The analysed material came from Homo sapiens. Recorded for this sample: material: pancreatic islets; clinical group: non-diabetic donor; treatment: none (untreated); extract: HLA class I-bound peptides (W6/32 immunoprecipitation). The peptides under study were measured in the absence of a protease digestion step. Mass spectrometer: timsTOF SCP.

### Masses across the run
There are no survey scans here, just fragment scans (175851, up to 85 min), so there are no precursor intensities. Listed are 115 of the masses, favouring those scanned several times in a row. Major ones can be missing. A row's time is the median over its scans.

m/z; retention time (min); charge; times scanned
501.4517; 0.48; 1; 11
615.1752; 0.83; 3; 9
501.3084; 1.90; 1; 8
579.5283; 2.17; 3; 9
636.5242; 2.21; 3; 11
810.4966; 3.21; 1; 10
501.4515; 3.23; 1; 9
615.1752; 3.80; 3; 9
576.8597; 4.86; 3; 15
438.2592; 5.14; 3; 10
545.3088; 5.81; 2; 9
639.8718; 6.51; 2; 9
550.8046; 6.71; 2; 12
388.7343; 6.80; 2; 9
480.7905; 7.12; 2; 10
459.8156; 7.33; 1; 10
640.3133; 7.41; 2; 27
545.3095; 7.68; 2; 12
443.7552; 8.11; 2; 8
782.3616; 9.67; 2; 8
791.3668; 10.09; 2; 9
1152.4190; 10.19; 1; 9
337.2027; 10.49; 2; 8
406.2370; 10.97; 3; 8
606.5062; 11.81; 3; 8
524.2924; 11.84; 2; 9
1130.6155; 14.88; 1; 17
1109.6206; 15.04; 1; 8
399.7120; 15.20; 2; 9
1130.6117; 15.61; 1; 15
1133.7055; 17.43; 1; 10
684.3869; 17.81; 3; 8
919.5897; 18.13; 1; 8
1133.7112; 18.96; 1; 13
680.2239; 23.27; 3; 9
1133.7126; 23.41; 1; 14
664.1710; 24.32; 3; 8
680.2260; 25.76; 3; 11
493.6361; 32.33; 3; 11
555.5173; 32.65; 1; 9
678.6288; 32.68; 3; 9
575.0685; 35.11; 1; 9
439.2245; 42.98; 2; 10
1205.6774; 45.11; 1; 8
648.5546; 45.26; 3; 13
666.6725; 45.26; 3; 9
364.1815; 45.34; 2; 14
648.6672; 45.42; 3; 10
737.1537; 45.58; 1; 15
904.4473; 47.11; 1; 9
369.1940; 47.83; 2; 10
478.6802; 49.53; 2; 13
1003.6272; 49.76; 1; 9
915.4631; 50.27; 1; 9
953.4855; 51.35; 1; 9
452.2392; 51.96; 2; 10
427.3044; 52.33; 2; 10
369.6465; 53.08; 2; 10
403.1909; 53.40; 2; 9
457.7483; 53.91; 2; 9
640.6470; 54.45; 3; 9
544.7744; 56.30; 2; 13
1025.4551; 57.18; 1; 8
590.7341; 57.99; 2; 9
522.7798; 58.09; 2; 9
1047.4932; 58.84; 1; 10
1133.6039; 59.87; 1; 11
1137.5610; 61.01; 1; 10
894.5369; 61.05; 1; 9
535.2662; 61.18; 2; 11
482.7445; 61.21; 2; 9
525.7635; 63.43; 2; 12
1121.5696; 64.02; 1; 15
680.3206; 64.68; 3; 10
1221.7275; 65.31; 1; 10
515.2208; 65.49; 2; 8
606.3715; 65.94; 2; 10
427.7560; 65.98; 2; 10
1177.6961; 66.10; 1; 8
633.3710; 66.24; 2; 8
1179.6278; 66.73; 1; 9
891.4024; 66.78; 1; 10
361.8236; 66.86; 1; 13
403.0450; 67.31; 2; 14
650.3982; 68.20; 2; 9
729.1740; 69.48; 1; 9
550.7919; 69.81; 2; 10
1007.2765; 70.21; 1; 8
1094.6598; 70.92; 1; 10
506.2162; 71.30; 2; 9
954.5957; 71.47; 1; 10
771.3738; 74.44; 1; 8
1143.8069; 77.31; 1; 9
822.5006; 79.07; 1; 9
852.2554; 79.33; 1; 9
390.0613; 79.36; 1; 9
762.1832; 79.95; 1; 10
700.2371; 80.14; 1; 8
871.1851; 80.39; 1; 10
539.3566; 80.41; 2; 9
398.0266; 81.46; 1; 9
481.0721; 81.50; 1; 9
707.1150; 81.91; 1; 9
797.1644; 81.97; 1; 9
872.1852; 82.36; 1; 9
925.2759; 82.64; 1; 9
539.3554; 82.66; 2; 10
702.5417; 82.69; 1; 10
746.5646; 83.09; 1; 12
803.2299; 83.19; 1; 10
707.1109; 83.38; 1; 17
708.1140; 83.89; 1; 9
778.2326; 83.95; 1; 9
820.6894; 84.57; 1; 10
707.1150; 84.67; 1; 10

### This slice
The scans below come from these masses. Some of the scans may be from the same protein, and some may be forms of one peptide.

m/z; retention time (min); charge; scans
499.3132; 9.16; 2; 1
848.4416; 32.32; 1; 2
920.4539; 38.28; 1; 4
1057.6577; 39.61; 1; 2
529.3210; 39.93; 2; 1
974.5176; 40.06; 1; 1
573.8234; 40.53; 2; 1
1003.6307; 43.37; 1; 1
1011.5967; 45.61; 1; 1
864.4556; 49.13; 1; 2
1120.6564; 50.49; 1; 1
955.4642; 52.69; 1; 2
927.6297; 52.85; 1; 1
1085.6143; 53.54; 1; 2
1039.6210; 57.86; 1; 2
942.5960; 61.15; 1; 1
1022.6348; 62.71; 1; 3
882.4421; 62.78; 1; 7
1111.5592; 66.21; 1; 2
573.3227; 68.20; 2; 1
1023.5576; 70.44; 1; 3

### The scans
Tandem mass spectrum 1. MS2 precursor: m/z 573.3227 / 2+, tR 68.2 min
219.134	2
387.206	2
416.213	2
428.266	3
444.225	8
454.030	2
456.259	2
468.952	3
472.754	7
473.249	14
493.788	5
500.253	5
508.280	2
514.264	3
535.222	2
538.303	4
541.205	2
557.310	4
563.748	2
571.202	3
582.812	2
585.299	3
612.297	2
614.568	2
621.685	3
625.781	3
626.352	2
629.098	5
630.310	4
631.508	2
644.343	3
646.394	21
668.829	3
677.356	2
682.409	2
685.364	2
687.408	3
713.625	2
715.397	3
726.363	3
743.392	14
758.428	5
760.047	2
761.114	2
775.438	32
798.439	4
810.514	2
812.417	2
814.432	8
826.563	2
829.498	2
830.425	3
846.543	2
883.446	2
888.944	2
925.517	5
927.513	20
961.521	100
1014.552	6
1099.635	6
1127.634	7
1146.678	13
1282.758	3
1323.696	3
Match: ALWEKWLSL [good, 95%]
Source protein: Nesprin-2 (SYNE2, Q8WXH0)
What each peak is:
961.521 → y7
775.438 → y6
646.394 → y5
927.513 → b7
444.225 → int(WEK)
814.432 → b6
472.754 → y7-NH3²⁺
1014.552 → b8
500.253 → b4
630.310 → int(WEKW)
557.310 → int(LWEK)
428.266 → int(KWL)
387.206 → int(WLS)
219.134 → y2

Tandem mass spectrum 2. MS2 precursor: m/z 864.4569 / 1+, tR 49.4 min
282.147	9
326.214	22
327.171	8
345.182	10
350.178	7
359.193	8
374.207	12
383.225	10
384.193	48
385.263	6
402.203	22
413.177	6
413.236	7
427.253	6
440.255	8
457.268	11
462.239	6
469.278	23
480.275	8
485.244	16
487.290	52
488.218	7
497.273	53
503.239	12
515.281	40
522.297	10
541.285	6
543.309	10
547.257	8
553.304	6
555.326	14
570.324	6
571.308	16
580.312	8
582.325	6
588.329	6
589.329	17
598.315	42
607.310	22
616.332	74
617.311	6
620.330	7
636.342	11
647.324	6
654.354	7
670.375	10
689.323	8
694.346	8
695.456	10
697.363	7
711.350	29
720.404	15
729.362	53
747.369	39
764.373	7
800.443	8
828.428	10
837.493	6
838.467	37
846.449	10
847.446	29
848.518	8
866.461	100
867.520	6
Match: GSISGITMV [firm, 99%]
Source protein: ATP synthase F(0) complex subunit f, mitochondrial (ATP5MF, P56134)
What each peak is:
616.332 → b7
729.362 → b8-H2O
497.273 → b6-H2O
487.290 → a6
384.193 → b5-H2O
598.315 → b7-H2O
515.281 → b6
747.369 → b8
847.446 → precursor-NH3
607.310 → y6
402.203 → b5
720.404 → y7
374.207 → a5
345.182 → b4
846.449 → precursor-H2O
359.193 → int(SGIT)
327.171 → b4-H2O
350.178 → y3

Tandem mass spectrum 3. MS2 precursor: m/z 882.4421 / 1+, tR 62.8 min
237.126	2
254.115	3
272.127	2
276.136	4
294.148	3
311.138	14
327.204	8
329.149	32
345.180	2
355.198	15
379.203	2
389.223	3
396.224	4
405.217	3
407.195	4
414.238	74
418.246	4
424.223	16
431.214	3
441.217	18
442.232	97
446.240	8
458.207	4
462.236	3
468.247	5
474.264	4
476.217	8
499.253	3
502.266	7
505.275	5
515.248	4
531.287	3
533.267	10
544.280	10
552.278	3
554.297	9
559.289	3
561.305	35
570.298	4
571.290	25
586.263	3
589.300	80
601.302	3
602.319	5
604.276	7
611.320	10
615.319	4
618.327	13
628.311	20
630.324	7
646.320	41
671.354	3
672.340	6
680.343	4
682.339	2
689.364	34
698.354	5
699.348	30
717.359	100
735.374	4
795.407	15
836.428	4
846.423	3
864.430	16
Match: SPSGIFGAF [firm, 98%]
Source protein: ATP synthase F(0) complex subunit f, mitochondrial (ATP5MF, P56134)
What each peak is:
717.359 → b8
442.232 → b5
589.300 → b6
414.238 → a5
646.320 → b7
561.305 → a6
689.364 → a8
329.149 → b4
699.348 → b8-H2O
571.290 → b6-H2O
628.311 → b7-H2O
441.217 → y4
864.430 → precursor-H2O
424.223 → b5-H2O
795.407 → y8
355.198 → int(PSGI)
311.138 → b4-H2O
618.327 → a7
611.320 → y6
554.297 → y5
502.266 → int(PSGIF)
698.354 → y7
276.136 → y3-H2O
680.343 → y7-H2O
559.289 → int(PSGIFG)
294.148 → y3
405.217 → int(SGIF)
389.223 → int(IFGA)
237.126 → y2
272.127 → b3

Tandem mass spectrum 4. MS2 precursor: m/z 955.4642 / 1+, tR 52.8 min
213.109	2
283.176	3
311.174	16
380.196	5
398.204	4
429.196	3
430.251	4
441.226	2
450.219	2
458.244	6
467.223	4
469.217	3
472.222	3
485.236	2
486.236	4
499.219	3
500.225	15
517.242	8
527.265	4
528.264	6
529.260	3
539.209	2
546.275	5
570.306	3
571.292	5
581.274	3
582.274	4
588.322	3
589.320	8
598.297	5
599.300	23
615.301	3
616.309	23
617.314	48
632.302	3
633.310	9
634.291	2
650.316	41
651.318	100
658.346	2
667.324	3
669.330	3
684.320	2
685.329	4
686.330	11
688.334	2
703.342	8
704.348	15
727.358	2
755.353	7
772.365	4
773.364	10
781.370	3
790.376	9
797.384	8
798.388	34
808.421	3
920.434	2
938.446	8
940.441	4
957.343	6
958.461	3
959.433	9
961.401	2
Match: ASFPNVSSF [firm, 99%]
Source protein: Prolyl endopeptidase-like (PREPL, Q4J6C6)
What each peak is:
650.316 → y6
616.309 → b6
311.174 → int(PNV)
790.376 → b8
797.384 → y7
517.242 → b5
703.342 → b7
458.244 → int(FPNV)
598.297 → b6-H2O
685.329 → b7-H2O
772.365 → b8-H2O
398.204 → int(PNVS)
632.302 → y6-H2O
588.322 → a6
485.236 → int(PNVSS)

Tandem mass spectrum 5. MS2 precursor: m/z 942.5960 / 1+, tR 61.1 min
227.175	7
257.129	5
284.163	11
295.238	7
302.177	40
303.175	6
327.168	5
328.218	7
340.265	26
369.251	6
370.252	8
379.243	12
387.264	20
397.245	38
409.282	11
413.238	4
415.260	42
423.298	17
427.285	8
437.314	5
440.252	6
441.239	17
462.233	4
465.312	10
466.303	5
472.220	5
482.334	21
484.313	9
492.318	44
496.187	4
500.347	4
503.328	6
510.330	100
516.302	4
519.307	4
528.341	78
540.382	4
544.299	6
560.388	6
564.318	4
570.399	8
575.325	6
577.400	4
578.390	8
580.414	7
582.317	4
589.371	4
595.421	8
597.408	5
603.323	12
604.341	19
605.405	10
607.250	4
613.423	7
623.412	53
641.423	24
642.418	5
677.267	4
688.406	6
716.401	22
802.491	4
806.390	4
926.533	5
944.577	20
Match: ILISTLPSV [firm, 99%]
Source protein: Nesprin-2 (SYNE2, Q8WXH0)
What each peak is:
510.330 → b5-H2O
528.341 → b5
623.412 → b6-H2O
415.260 → y4
302.177 → y3
397.245 → y4-H2O
340.265 → b3
641.423 → b6
716.401 → y7
603.323 → y6
284.163 → y3-H2O
409.282 → b4-H2O
427.285 → b4
227.175 → b2
613.423 → a6
303.175 → y3+i
642.418 → b6+i
516.302 → y5
500.347 → a5

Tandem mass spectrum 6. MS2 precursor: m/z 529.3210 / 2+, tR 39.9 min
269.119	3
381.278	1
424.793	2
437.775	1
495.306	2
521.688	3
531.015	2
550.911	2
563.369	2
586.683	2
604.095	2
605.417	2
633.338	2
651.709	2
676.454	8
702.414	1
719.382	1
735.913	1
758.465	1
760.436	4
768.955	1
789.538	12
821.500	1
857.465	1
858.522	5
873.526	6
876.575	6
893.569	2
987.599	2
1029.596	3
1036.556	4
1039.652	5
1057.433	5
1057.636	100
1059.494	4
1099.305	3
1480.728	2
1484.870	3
Match: ALLKHLLSY [firm, 99%]
Source protein: Nesprin-2 (SYNE2, Q8WXH0)
What each peak is:
1057.636 → precursor
789.538 → b7
676.454 → b6
873.526 → y7
876.575 → b8
760.436 → y6
269.119 → y2
563.369 → b5

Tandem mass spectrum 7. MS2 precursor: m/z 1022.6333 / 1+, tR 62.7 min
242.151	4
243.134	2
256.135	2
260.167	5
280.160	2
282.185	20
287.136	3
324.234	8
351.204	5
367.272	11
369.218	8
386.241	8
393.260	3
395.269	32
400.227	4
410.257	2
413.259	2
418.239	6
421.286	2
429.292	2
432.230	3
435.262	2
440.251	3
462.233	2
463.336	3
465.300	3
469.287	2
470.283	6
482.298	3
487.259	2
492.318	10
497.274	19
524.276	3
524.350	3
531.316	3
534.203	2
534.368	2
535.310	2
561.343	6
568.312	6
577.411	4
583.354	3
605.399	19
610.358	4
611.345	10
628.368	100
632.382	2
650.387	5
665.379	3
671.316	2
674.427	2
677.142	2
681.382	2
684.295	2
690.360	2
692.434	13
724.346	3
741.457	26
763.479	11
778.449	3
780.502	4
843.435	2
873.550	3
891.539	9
Match: APIIPISAQL [firm, 99%]
Source protein: Eukaryotic translation initiation factor 2 subunit 3 (EIF2S3, P41091) (or a close relative)
What each peak is:
628.368 → y6
395.269 → b4
741.457 → y7
282.185 → b3
497.274 → int(PISAQ)
605.399 → b6
692.434 → b7
763.479 → b8
367.272 → a4
611.345 → y6-NH3
492.318 → b5
891.539 → b9
369.218 → int(PISA)
324.234 → int(PII)
418.239 → y4
260.167 → y2
577.411 → a6
400.227 → y4-H2O
610.358 → y6-H2O
242.151 → y2-H2O
287.136 → int(SAQ)
873.550 → b9-H2O
531.316 → y5
534.368 → int(PIIPI)
674.427 → b7-H2O
421.286 → int(PIIP)

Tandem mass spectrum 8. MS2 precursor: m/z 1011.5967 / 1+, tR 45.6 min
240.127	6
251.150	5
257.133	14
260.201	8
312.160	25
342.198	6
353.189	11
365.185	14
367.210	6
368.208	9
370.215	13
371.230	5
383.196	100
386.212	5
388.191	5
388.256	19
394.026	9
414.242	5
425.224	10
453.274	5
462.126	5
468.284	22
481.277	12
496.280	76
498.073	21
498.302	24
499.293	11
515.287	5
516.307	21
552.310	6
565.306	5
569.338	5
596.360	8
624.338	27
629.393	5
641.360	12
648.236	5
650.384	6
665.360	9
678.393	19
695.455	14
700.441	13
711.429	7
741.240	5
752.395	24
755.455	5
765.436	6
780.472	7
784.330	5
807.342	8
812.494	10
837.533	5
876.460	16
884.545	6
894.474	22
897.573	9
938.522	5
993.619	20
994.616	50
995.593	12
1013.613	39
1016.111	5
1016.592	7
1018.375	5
Match: (pyro)-QVTALQQKI [firm, 99%]
Source protein: Nesprin-2 (SYNE2, Q8WXH0)
What each peak is:
383.196 → b4
496.280 → b5
624.338 → b6
312.160 → b3
498.302 → y4-H2O
752.395 → b7
468.284 → a5
516.307 → y4
388.256 → y3
365.185 → b4-H2O
700.441 → y6
370.215 → int(LQQ)
499.293 → y4-NH3
260.201 → y2
629.393 → y5
414.242 → int(TALQ)

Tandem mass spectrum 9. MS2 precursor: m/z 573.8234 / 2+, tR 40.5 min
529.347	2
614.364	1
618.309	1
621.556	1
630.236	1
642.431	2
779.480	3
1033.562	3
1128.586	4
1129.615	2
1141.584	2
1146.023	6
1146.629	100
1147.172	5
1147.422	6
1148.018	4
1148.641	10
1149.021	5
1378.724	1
Match: (pyro)-QQQHLQLRL [good, 90%]
Source protein: Nesprin-2 (SYNE2, Q8WXH0)
What each peak is:
1146.629 → precursor
779.480 → y6
642.431 → y5
529.347 → y4
618.309 → b5

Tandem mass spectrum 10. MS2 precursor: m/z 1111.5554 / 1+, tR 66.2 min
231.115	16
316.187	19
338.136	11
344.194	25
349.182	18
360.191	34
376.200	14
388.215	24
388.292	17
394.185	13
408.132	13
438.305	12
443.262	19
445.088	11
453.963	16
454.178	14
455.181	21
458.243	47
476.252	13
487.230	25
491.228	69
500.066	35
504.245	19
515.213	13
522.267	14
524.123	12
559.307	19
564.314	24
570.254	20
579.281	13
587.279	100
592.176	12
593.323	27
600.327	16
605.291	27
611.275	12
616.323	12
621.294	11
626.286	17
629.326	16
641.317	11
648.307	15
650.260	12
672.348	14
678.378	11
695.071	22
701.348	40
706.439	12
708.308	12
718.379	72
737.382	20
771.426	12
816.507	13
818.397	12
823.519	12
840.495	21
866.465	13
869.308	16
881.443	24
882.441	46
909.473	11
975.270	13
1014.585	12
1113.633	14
Match: VMYPVFNEL [firm, 99%]
Source protein: Programmed cell death protein 10 (PDCD10, Q9BUL8)
What each peak is:
587.279 → int(PVFNE)
718.379 → y6
491.228 → b4
458.243 → int(PVFN)
701.348 → y6-NH3
360.191 → int(YPV)
344.194 → int(PVF)
881.443 → y7
737.382 → b6
504.245 → y4-H2O
231.115 → b2
522.267 → y4
394.185 → b3

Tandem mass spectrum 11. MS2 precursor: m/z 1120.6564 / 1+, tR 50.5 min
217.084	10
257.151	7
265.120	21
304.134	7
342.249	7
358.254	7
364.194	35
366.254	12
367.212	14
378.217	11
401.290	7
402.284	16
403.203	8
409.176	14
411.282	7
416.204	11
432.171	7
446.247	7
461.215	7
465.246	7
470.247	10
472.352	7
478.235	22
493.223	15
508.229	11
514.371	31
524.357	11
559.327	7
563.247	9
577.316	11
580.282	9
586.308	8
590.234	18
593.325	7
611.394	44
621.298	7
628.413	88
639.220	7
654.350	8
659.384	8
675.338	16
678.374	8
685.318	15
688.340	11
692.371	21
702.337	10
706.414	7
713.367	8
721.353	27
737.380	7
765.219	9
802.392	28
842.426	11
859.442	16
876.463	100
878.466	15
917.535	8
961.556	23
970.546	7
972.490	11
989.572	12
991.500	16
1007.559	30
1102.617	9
Match: TYVENLRLL [firm, 99%]
Source protein: Nesprin-2 (SYNE2, Q8WXH0)
What each peak is:
876.463 → b7
628.413 → y5
611.394 → y5-NH3
364.194 → b3
514.371 → y4
961.556 → a8
265.120 → b2
590.234 → b5-NH3
859.442 → b7-NH3
493.223 → b4
989.572 → b8
972.490 → b8-NH3
702.337 → b6-H2O
1102.617 → precursor-H2O
401.290 → y3

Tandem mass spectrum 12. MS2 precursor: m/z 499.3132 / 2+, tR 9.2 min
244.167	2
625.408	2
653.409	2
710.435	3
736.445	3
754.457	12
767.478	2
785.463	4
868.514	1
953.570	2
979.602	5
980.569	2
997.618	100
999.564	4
Match: IVNRGITPK [good, 90%]
Source protein: Calcium-independent phospholipase A2-gamma (PNPLA8, Q9NP80)
What each peak is:
997.618 → precursor
754.457 → b7
785.463 → y7
736.445 → b7-H2O
625.408 → a6
653.409 → b6
244.167 → y2
767.478 → y7-H2O

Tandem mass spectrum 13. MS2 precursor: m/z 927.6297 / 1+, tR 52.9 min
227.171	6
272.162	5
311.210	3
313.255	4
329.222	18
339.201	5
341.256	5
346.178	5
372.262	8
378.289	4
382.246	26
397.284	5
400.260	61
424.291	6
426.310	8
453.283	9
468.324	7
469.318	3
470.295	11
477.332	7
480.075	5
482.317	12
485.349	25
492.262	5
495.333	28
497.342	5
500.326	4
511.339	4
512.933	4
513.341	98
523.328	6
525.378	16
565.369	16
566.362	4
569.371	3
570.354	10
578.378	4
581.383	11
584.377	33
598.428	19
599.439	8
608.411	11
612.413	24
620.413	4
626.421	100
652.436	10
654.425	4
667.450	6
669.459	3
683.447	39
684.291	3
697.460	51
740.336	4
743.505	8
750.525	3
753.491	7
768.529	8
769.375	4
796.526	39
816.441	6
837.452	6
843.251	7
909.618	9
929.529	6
Match: TVKAIAIVI [fair, 70%] or ALSKIIAVL [speculative, 20%]
The evidence is split between these peptides.
What each peak is under the best match:
513.341 → b5
400.260 → b4
697.460 → b7
796.526 → b8
584.377 → b6
495.333 → b5-H2O
382.246 → b4-H2O
485.349 → a5
329.222 → b3
909.618 → precursor-H2O
768.529 → a8
372.262 → a4
397.284 → y4-H2O
566.362 → b6-H2O
669.459 → a7

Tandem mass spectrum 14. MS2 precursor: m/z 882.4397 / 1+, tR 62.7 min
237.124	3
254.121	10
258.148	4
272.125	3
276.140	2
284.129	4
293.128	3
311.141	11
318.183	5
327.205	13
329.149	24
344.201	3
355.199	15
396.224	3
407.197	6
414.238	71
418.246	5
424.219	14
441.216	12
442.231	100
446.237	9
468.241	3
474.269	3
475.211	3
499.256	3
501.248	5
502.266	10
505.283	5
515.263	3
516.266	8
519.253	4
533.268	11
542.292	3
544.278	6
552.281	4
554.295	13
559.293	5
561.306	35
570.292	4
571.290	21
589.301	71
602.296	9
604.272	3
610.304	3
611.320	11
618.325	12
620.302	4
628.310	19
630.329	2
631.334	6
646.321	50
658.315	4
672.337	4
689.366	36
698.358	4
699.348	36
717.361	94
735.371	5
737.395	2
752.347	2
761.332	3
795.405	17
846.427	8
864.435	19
The same precursor as scan 3 and at about the same time. The peaks in common include that scan's b7, b8, y2, y4, y5, y6, y7 and y8.
Match: SPSGIFGAF [fair, 80%] or SSPGLFGAF [speculative, 15%]
The evidence is split between these peptides.
Source protein: ATP synthase F(0) complex subunit f, mitochondrial (ATP5MF, P56134), if the peptide is right
What each peak is under the best match:
442.231 → b5
717.361 → b8
414.238 → a5
589.301 → b6
646.321 → b7
699.348 → b8-H2O
689.366 → a8
561.306 → a6
329.149 → b4
571.290 → b6-H2O
628.310 → b7-H2O
864.435 → precursor-H2O
795.405 → y8
355.199 → int(PSGI)
424.219 → b5-H2O
554.295 → y5
618.325 → a7
441.216 → y4
611.320 → y6
502.266 → int(PSGIF)
559.293 → int(PSGIFG)
318.183 → int(GIF)
258.148 → int(SGI)
698.358 → y7
272.125 → b3
237.124 → y2
276.140 → y3-H2O

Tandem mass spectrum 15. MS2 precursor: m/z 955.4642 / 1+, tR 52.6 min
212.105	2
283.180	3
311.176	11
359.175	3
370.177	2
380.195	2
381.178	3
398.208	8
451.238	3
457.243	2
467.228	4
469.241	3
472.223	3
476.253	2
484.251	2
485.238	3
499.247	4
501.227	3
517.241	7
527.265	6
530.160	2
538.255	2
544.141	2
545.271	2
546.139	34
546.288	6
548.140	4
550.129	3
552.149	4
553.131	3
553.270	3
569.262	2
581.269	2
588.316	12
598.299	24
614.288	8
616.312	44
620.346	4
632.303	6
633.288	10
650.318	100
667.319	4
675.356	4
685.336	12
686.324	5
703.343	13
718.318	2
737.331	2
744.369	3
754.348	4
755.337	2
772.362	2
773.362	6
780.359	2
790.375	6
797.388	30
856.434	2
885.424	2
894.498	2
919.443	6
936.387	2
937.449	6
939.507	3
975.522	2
The same precursor as scan 4 and at about the same time. Recurring here: scan 4's b5, b6, b7, b8, y6 and y7.
Match: ASFPNVSSF [firm, 99%]
Source protein: Prolyl endopeptidase-like (PREPL, Q4J6C6)
What each peak is:
650.318 → y6
616.312 → b6
797.388 → y7
598.299 → b6-H2O
703.343 → b7
685.336 → b7-H2O
588.316 → a6
311.176 → int(PNV)
633.288 → y6-NH3
398.208 → int(PNVS)
517.241 → b5
790.375 → b8
632.303 → y6-H2O
937.449 → precursor-H2O
686.324 → b7-NH3
675.356 → a7
359.175 → int(FPN)
553.270 → y5
485.238 → int(PNVSS)
772.362 → b8-H2O
780.359 → y7-NH3
212.105 → int(PN)

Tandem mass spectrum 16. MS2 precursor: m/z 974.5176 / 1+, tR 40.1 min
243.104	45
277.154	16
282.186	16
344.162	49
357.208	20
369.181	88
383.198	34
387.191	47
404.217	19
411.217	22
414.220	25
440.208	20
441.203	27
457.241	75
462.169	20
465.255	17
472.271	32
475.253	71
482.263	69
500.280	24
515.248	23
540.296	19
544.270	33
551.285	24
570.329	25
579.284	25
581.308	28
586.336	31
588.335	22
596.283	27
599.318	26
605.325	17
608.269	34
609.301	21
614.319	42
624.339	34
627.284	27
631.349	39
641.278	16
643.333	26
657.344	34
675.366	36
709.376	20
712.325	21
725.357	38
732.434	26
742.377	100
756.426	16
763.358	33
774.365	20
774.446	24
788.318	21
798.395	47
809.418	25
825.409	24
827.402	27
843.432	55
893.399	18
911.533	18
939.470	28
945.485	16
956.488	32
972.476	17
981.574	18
Match: AEVSINQTI [firm, 99%]
Source protein: Nesprin-2 (SYNE2, Q8WXH0)
What each peak is:
742.377 → b7
369.181 → b4-H2O
457.241 → y4-H2O
475.253 → y4
482.263 → b5-H2O
843.432 → b8
344.162 → int(NQT)
387.191 → b4
614.319 → b6
725.357 → b7-NH3
675.366 → y6
657.344 → y6-H2O
956.488 → precursor-H2O
570.329 → y5-H2O
825.409 → b8-H2O
774.446 → y7
500.280 → b5
588.335 → y5
756.426 → y7-H2O

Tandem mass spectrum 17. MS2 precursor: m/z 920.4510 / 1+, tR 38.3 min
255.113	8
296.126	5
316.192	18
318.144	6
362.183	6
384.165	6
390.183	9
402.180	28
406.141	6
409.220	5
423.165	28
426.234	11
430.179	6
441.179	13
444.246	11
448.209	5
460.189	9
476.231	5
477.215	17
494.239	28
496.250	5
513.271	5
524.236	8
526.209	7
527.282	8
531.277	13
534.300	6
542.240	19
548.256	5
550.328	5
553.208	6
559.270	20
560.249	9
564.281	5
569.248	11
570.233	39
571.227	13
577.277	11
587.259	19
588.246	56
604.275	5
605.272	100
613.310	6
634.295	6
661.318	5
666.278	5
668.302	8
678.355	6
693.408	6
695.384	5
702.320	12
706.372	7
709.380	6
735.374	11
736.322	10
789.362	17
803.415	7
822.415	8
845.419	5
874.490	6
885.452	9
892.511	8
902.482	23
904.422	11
Match: GQGFSQPSL [firm, 99%]
Source protein: Prolyl endopeptidase-like (PREPL, Q4J6C6)
What each peak is:
605.272 → b6
588.246 → b6-NH3
587.259 → b6-H2O
316.192 → y3
477.215 → b5
789.362 → b8
531.277 → y5
702.320 → b7
444.246 → y4
735.374 → y7
426.234 → y4-H2O
577.277 → a6
460.189 → b5-NH3
390.183 → b4
678.355 → y6
362.183 → a4
513.271 → y5-H2O
661.318 → y6-NH3
845.419 → y8-H2O

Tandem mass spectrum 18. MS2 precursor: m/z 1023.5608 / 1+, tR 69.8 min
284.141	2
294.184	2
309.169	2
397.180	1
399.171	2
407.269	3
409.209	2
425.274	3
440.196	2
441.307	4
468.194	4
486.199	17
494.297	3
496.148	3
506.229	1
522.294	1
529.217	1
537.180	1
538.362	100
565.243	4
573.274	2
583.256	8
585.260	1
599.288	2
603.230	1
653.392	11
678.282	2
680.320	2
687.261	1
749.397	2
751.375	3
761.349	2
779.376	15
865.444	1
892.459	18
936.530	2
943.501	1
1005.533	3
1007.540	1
Match: SPWDPPVLI [firm, 99%]
Source protein: Prolyl endopeptidase-like (PREPL, Q4J6C6)
What each peak is:
538.362 → y5
892.459 → b8
486.199 → b4
779.376 → b7
653.392 → y6
583.256 → b5
441.307 → y4
468.194 → b4-H2O
565.243 → b5-H2O
407.269 → int(PPVL)
751.375 → a7
1005.533 → precursor-H2O
680.320 → b6
761.349 → b7-H2O
936.530 → y8
294.184 → int(PPV)
399.171 → int(PWD)
409.209 → int(DPPV)
284.141 → int(PW)

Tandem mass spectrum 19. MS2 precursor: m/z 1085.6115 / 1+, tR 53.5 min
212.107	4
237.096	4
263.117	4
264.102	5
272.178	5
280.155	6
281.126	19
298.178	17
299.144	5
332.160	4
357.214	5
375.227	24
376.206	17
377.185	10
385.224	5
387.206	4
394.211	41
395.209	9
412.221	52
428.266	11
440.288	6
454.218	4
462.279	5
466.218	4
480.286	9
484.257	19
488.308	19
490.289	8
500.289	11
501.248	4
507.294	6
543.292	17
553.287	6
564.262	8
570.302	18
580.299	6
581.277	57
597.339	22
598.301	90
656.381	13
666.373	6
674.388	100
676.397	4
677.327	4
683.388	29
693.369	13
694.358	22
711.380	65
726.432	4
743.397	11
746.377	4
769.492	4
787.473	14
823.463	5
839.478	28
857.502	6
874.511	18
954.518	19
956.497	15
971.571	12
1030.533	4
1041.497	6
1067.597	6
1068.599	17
Match: NPSIWLKDL [firm, 99%]
Source protein: Transmembrane protein 214 (TMEM214, Q6NUQ4)
What each peak is:
674.388 → y5
598.301 → b5
711.380 → b6
581.277 → b5-NH3
412.221 → b4
394.211 → b4-H2O
683.388 → a6
839.478 → b7
375.227 → y3
694.358 → b6-NH3
597.339 → int(PSIWL)
954.518 → b8
488.308 → y4
484.257 → int(PSIW)
874.511 → y7
570.302 → a5
1068.599 → precursor-NH3
298.178 → int(PSI)
543.292 → int(WLKD)
787.473 → y6
693.369 → b6-H2O
656.381 → y5-H2O
971.571 → y8
500.289 → int(SIWL)
428.266 → int(WLK)
395.209 → b4-H2O+i
1067.597 → precursor-H2O
857.502 → y7-NH3
580.299 → b5-H2O
357.214 → y3-H2O
299.144 → b3
387.206 → int(SIW)
212.107 → b2

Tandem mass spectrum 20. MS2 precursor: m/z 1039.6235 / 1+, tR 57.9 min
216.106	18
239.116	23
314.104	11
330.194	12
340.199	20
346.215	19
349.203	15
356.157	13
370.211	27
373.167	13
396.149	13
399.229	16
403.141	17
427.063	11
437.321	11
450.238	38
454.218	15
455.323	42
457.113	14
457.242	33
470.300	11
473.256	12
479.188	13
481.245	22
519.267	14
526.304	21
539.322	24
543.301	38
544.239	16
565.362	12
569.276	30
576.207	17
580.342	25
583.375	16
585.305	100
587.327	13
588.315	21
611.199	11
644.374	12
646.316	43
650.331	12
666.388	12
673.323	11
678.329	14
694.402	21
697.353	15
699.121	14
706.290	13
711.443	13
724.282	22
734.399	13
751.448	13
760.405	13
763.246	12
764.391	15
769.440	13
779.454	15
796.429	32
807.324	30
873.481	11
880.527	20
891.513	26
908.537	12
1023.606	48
Match: SQLQQPLLI [firm, 99%]
Source protein: Nesprin-2 (SYNE2, Q8WXH0)
What each peak is:
585.305 → b5
455.323 → y4
457.242 → b4
370.211 → int(QLQ)
891.513 → b8-NH3
694.402 → y6-NH3
880.527 → a8
216.106 → b2
583.375 → y5
711.443 → y6
908.537 → b8
437.321 → y4-H2O

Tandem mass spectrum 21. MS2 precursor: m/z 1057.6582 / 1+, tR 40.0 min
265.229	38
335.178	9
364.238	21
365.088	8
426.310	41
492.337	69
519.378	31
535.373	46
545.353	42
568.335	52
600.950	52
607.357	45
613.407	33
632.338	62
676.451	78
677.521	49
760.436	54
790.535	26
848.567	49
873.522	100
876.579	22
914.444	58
The same neutral mass as scan 6, in a different charge state and at about the same time. The peaks in common include that scan's b6, b8, y6 and y7.
Match: ALLKHLLSY [firm, 99%]
Source protein: Nesprin-2 (SYNE2, Q8WXH0)
What each peak is:
873.522 → y7
676.451 → b6
492.337 → int(LLKH)
632.338 → y5
760.436 → y6
848.567 → a8
545.353 → b5-H2O
426.310 → b4
876.579 → b8
364.238 → int(HLL)

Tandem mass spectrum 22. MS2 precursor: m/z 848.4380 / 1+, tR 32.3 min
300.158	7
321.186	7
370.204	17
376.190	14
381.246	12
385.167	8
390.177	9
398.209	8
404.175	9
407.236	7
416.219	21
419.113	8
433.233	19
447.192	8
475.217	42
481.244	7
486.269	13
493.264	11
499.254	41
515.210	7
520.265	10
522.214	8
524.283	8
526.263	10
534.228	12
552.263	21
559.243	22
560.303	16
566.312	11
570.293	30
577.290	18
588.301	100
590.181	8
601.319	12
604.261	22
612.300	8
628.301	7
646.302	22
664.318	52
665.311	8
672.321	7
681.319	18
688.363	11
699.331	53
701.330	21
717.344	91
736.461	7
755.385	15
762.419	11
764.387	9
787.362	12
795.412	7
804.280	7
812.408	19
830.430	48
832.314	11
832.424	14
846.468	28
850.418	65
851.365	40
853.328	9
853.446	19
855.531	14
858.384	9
Match: ALSGSTAEL [firm, 99%]
Source protein: Nesprin-2 (SYNE2, Q8WXH0)
What each peak is:
588.301 → b7
717.344 → b8
699.331 → b8-H2O
664.318 → y7
830.430 → precursor-H2O
499.254 → b6-H2O
570.293 → b7-H2O
646.302 → y7-H2O
416.219 → b5
433.233 → y4
577.290 → y6
560.303 → a7
520.265 → y5
665.311 → y7+i
398.209 → b5-H2O

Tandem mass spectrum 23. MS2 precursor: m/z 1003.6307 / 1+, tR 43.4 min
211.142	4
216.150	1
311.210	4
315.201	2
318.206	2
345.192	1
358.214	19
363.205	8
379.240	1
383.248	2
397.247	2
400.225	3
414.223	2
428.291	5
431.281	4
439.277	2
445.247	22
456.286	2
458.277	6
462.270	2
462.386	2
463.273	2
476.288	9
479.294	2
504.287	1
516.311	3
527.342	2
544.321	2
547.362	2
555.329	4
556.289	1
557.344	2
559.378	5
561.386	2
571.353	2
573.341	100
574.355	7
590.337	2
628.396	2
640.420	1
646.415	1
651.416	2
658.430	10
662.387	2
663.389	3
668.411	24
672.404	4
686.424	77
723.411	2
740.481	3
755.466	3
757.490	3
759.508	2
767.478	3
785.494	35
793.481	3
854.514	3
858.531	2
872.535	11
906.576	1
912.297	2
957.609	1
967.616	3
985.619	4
Match: PIFSKIVSL [firm, 99%]
Source protein: Eukaryotic translation initiation factor 2 subunit 3 (EIF2S3, P41091)
What each peak is:
573.341 → b5
686.424 → b6
785.494 → b7
668.411 → b6-H2O
445.247 → b4
358.214 → b3
872.535 → b8
658.430 → a6
476.288 → int(IFSK)
363.205 → int(FSK)
428.291 → int(SKIV)
559.378 → y5
985.619 → precursor-H2O
431.281 → y4
555.329 → b5-H2O
211.142 → b2
854.514 → b8-H2O
767.478 → b7-H2O
757.490 → a7
793.481 → y7
318.206 → y3
628.396 → y6-H2O
345.192 → int(FSK-H2O)
646.415 → y6
906.576 → y8

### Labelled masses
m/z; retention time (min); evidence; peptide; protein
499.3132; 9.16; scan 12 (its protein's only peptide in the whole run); IVNRGITPK; PNPLA8 (rests on one peptide)
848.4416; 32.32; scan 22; ALSGSTAEL; SYNE2
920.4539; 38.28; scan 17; GQGFSQPSL; PREPL
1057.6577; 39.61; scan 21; ALLKHLLSY; SYNE2
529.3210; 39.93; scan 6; ALLKHLLSY; SYNE2
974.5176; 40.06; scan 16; AEVSINQTI; SYNE2
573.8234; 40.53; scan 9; (pyro)-QQQHLQLRL; SYNE2
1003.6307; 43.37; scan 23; PIFSKIVSL; EIF2S3
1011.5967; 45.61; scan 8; (pyro)-QVTALQQKI; SYNE2
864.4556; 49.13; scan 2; GSISGITMV; ATP5MF
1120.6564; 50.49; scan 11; TYVENLRLL; SYNE2
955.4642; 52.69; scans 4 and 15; ASFPNVSSF; PREPL
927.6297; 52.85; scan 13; TVKAIAIVI (uncertain); -
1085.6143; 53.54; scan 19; NPSIWLKDL; TMEM214
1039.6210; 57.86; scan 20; SQLQQPLLI; SYNE2
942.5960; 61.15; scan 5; ILISTLPSV; SYNE2
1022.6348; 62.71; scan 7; APIIPISAQL; EIF2S3 (or a close relative)
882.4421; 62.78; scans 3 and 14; SPSGIFGAF; ATP5MF
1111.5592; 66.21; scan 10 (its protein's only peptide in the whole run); VMYPVFNEL; PDCD10 (rests on one peptide)
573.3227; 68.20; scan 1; ALWEKWLSL; SYNE2
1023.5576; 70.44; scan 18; SPWDPPVLI; PREPL

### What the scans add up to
- Scans 1, 5, 6, 8, 9, 11, 16, 20, 21 and 22: 9 peptides of Nesprin-2 (SYNE2, Q8WXH0). These scans cover residues 590-598, 1742-1750, 2645-2653, 3170-3178, 3445-3453, 3870-3878, 4856-4864, 4941-4949 and 5639-5647 of its 6885 residues.
- Scans 2 and 3: 2 peptides of ATP synthase F(0) complex subunit f, mitochondrial (ATP5MF, P56134). These scans cover residues 36-44 and 61-69 of its 94 residues. Scan 14 may belong here too.
- Scans 4, 15, 17 and 18: 3 peptides of Prolyl endopeptidase-like (PREPL, Q4J6C6). These scans cover residues 197-205, 284-292 and 544-552 of its 727 residues.
- Scans 7 and 23: 2 peptides of Eukaryotic translation initiation factor 2 subunit 3 (EIF2S3, P41091). These scans cover residues 219-228 and 313-321 of its 472 residues. 1 of the peptides could also come from a close relative.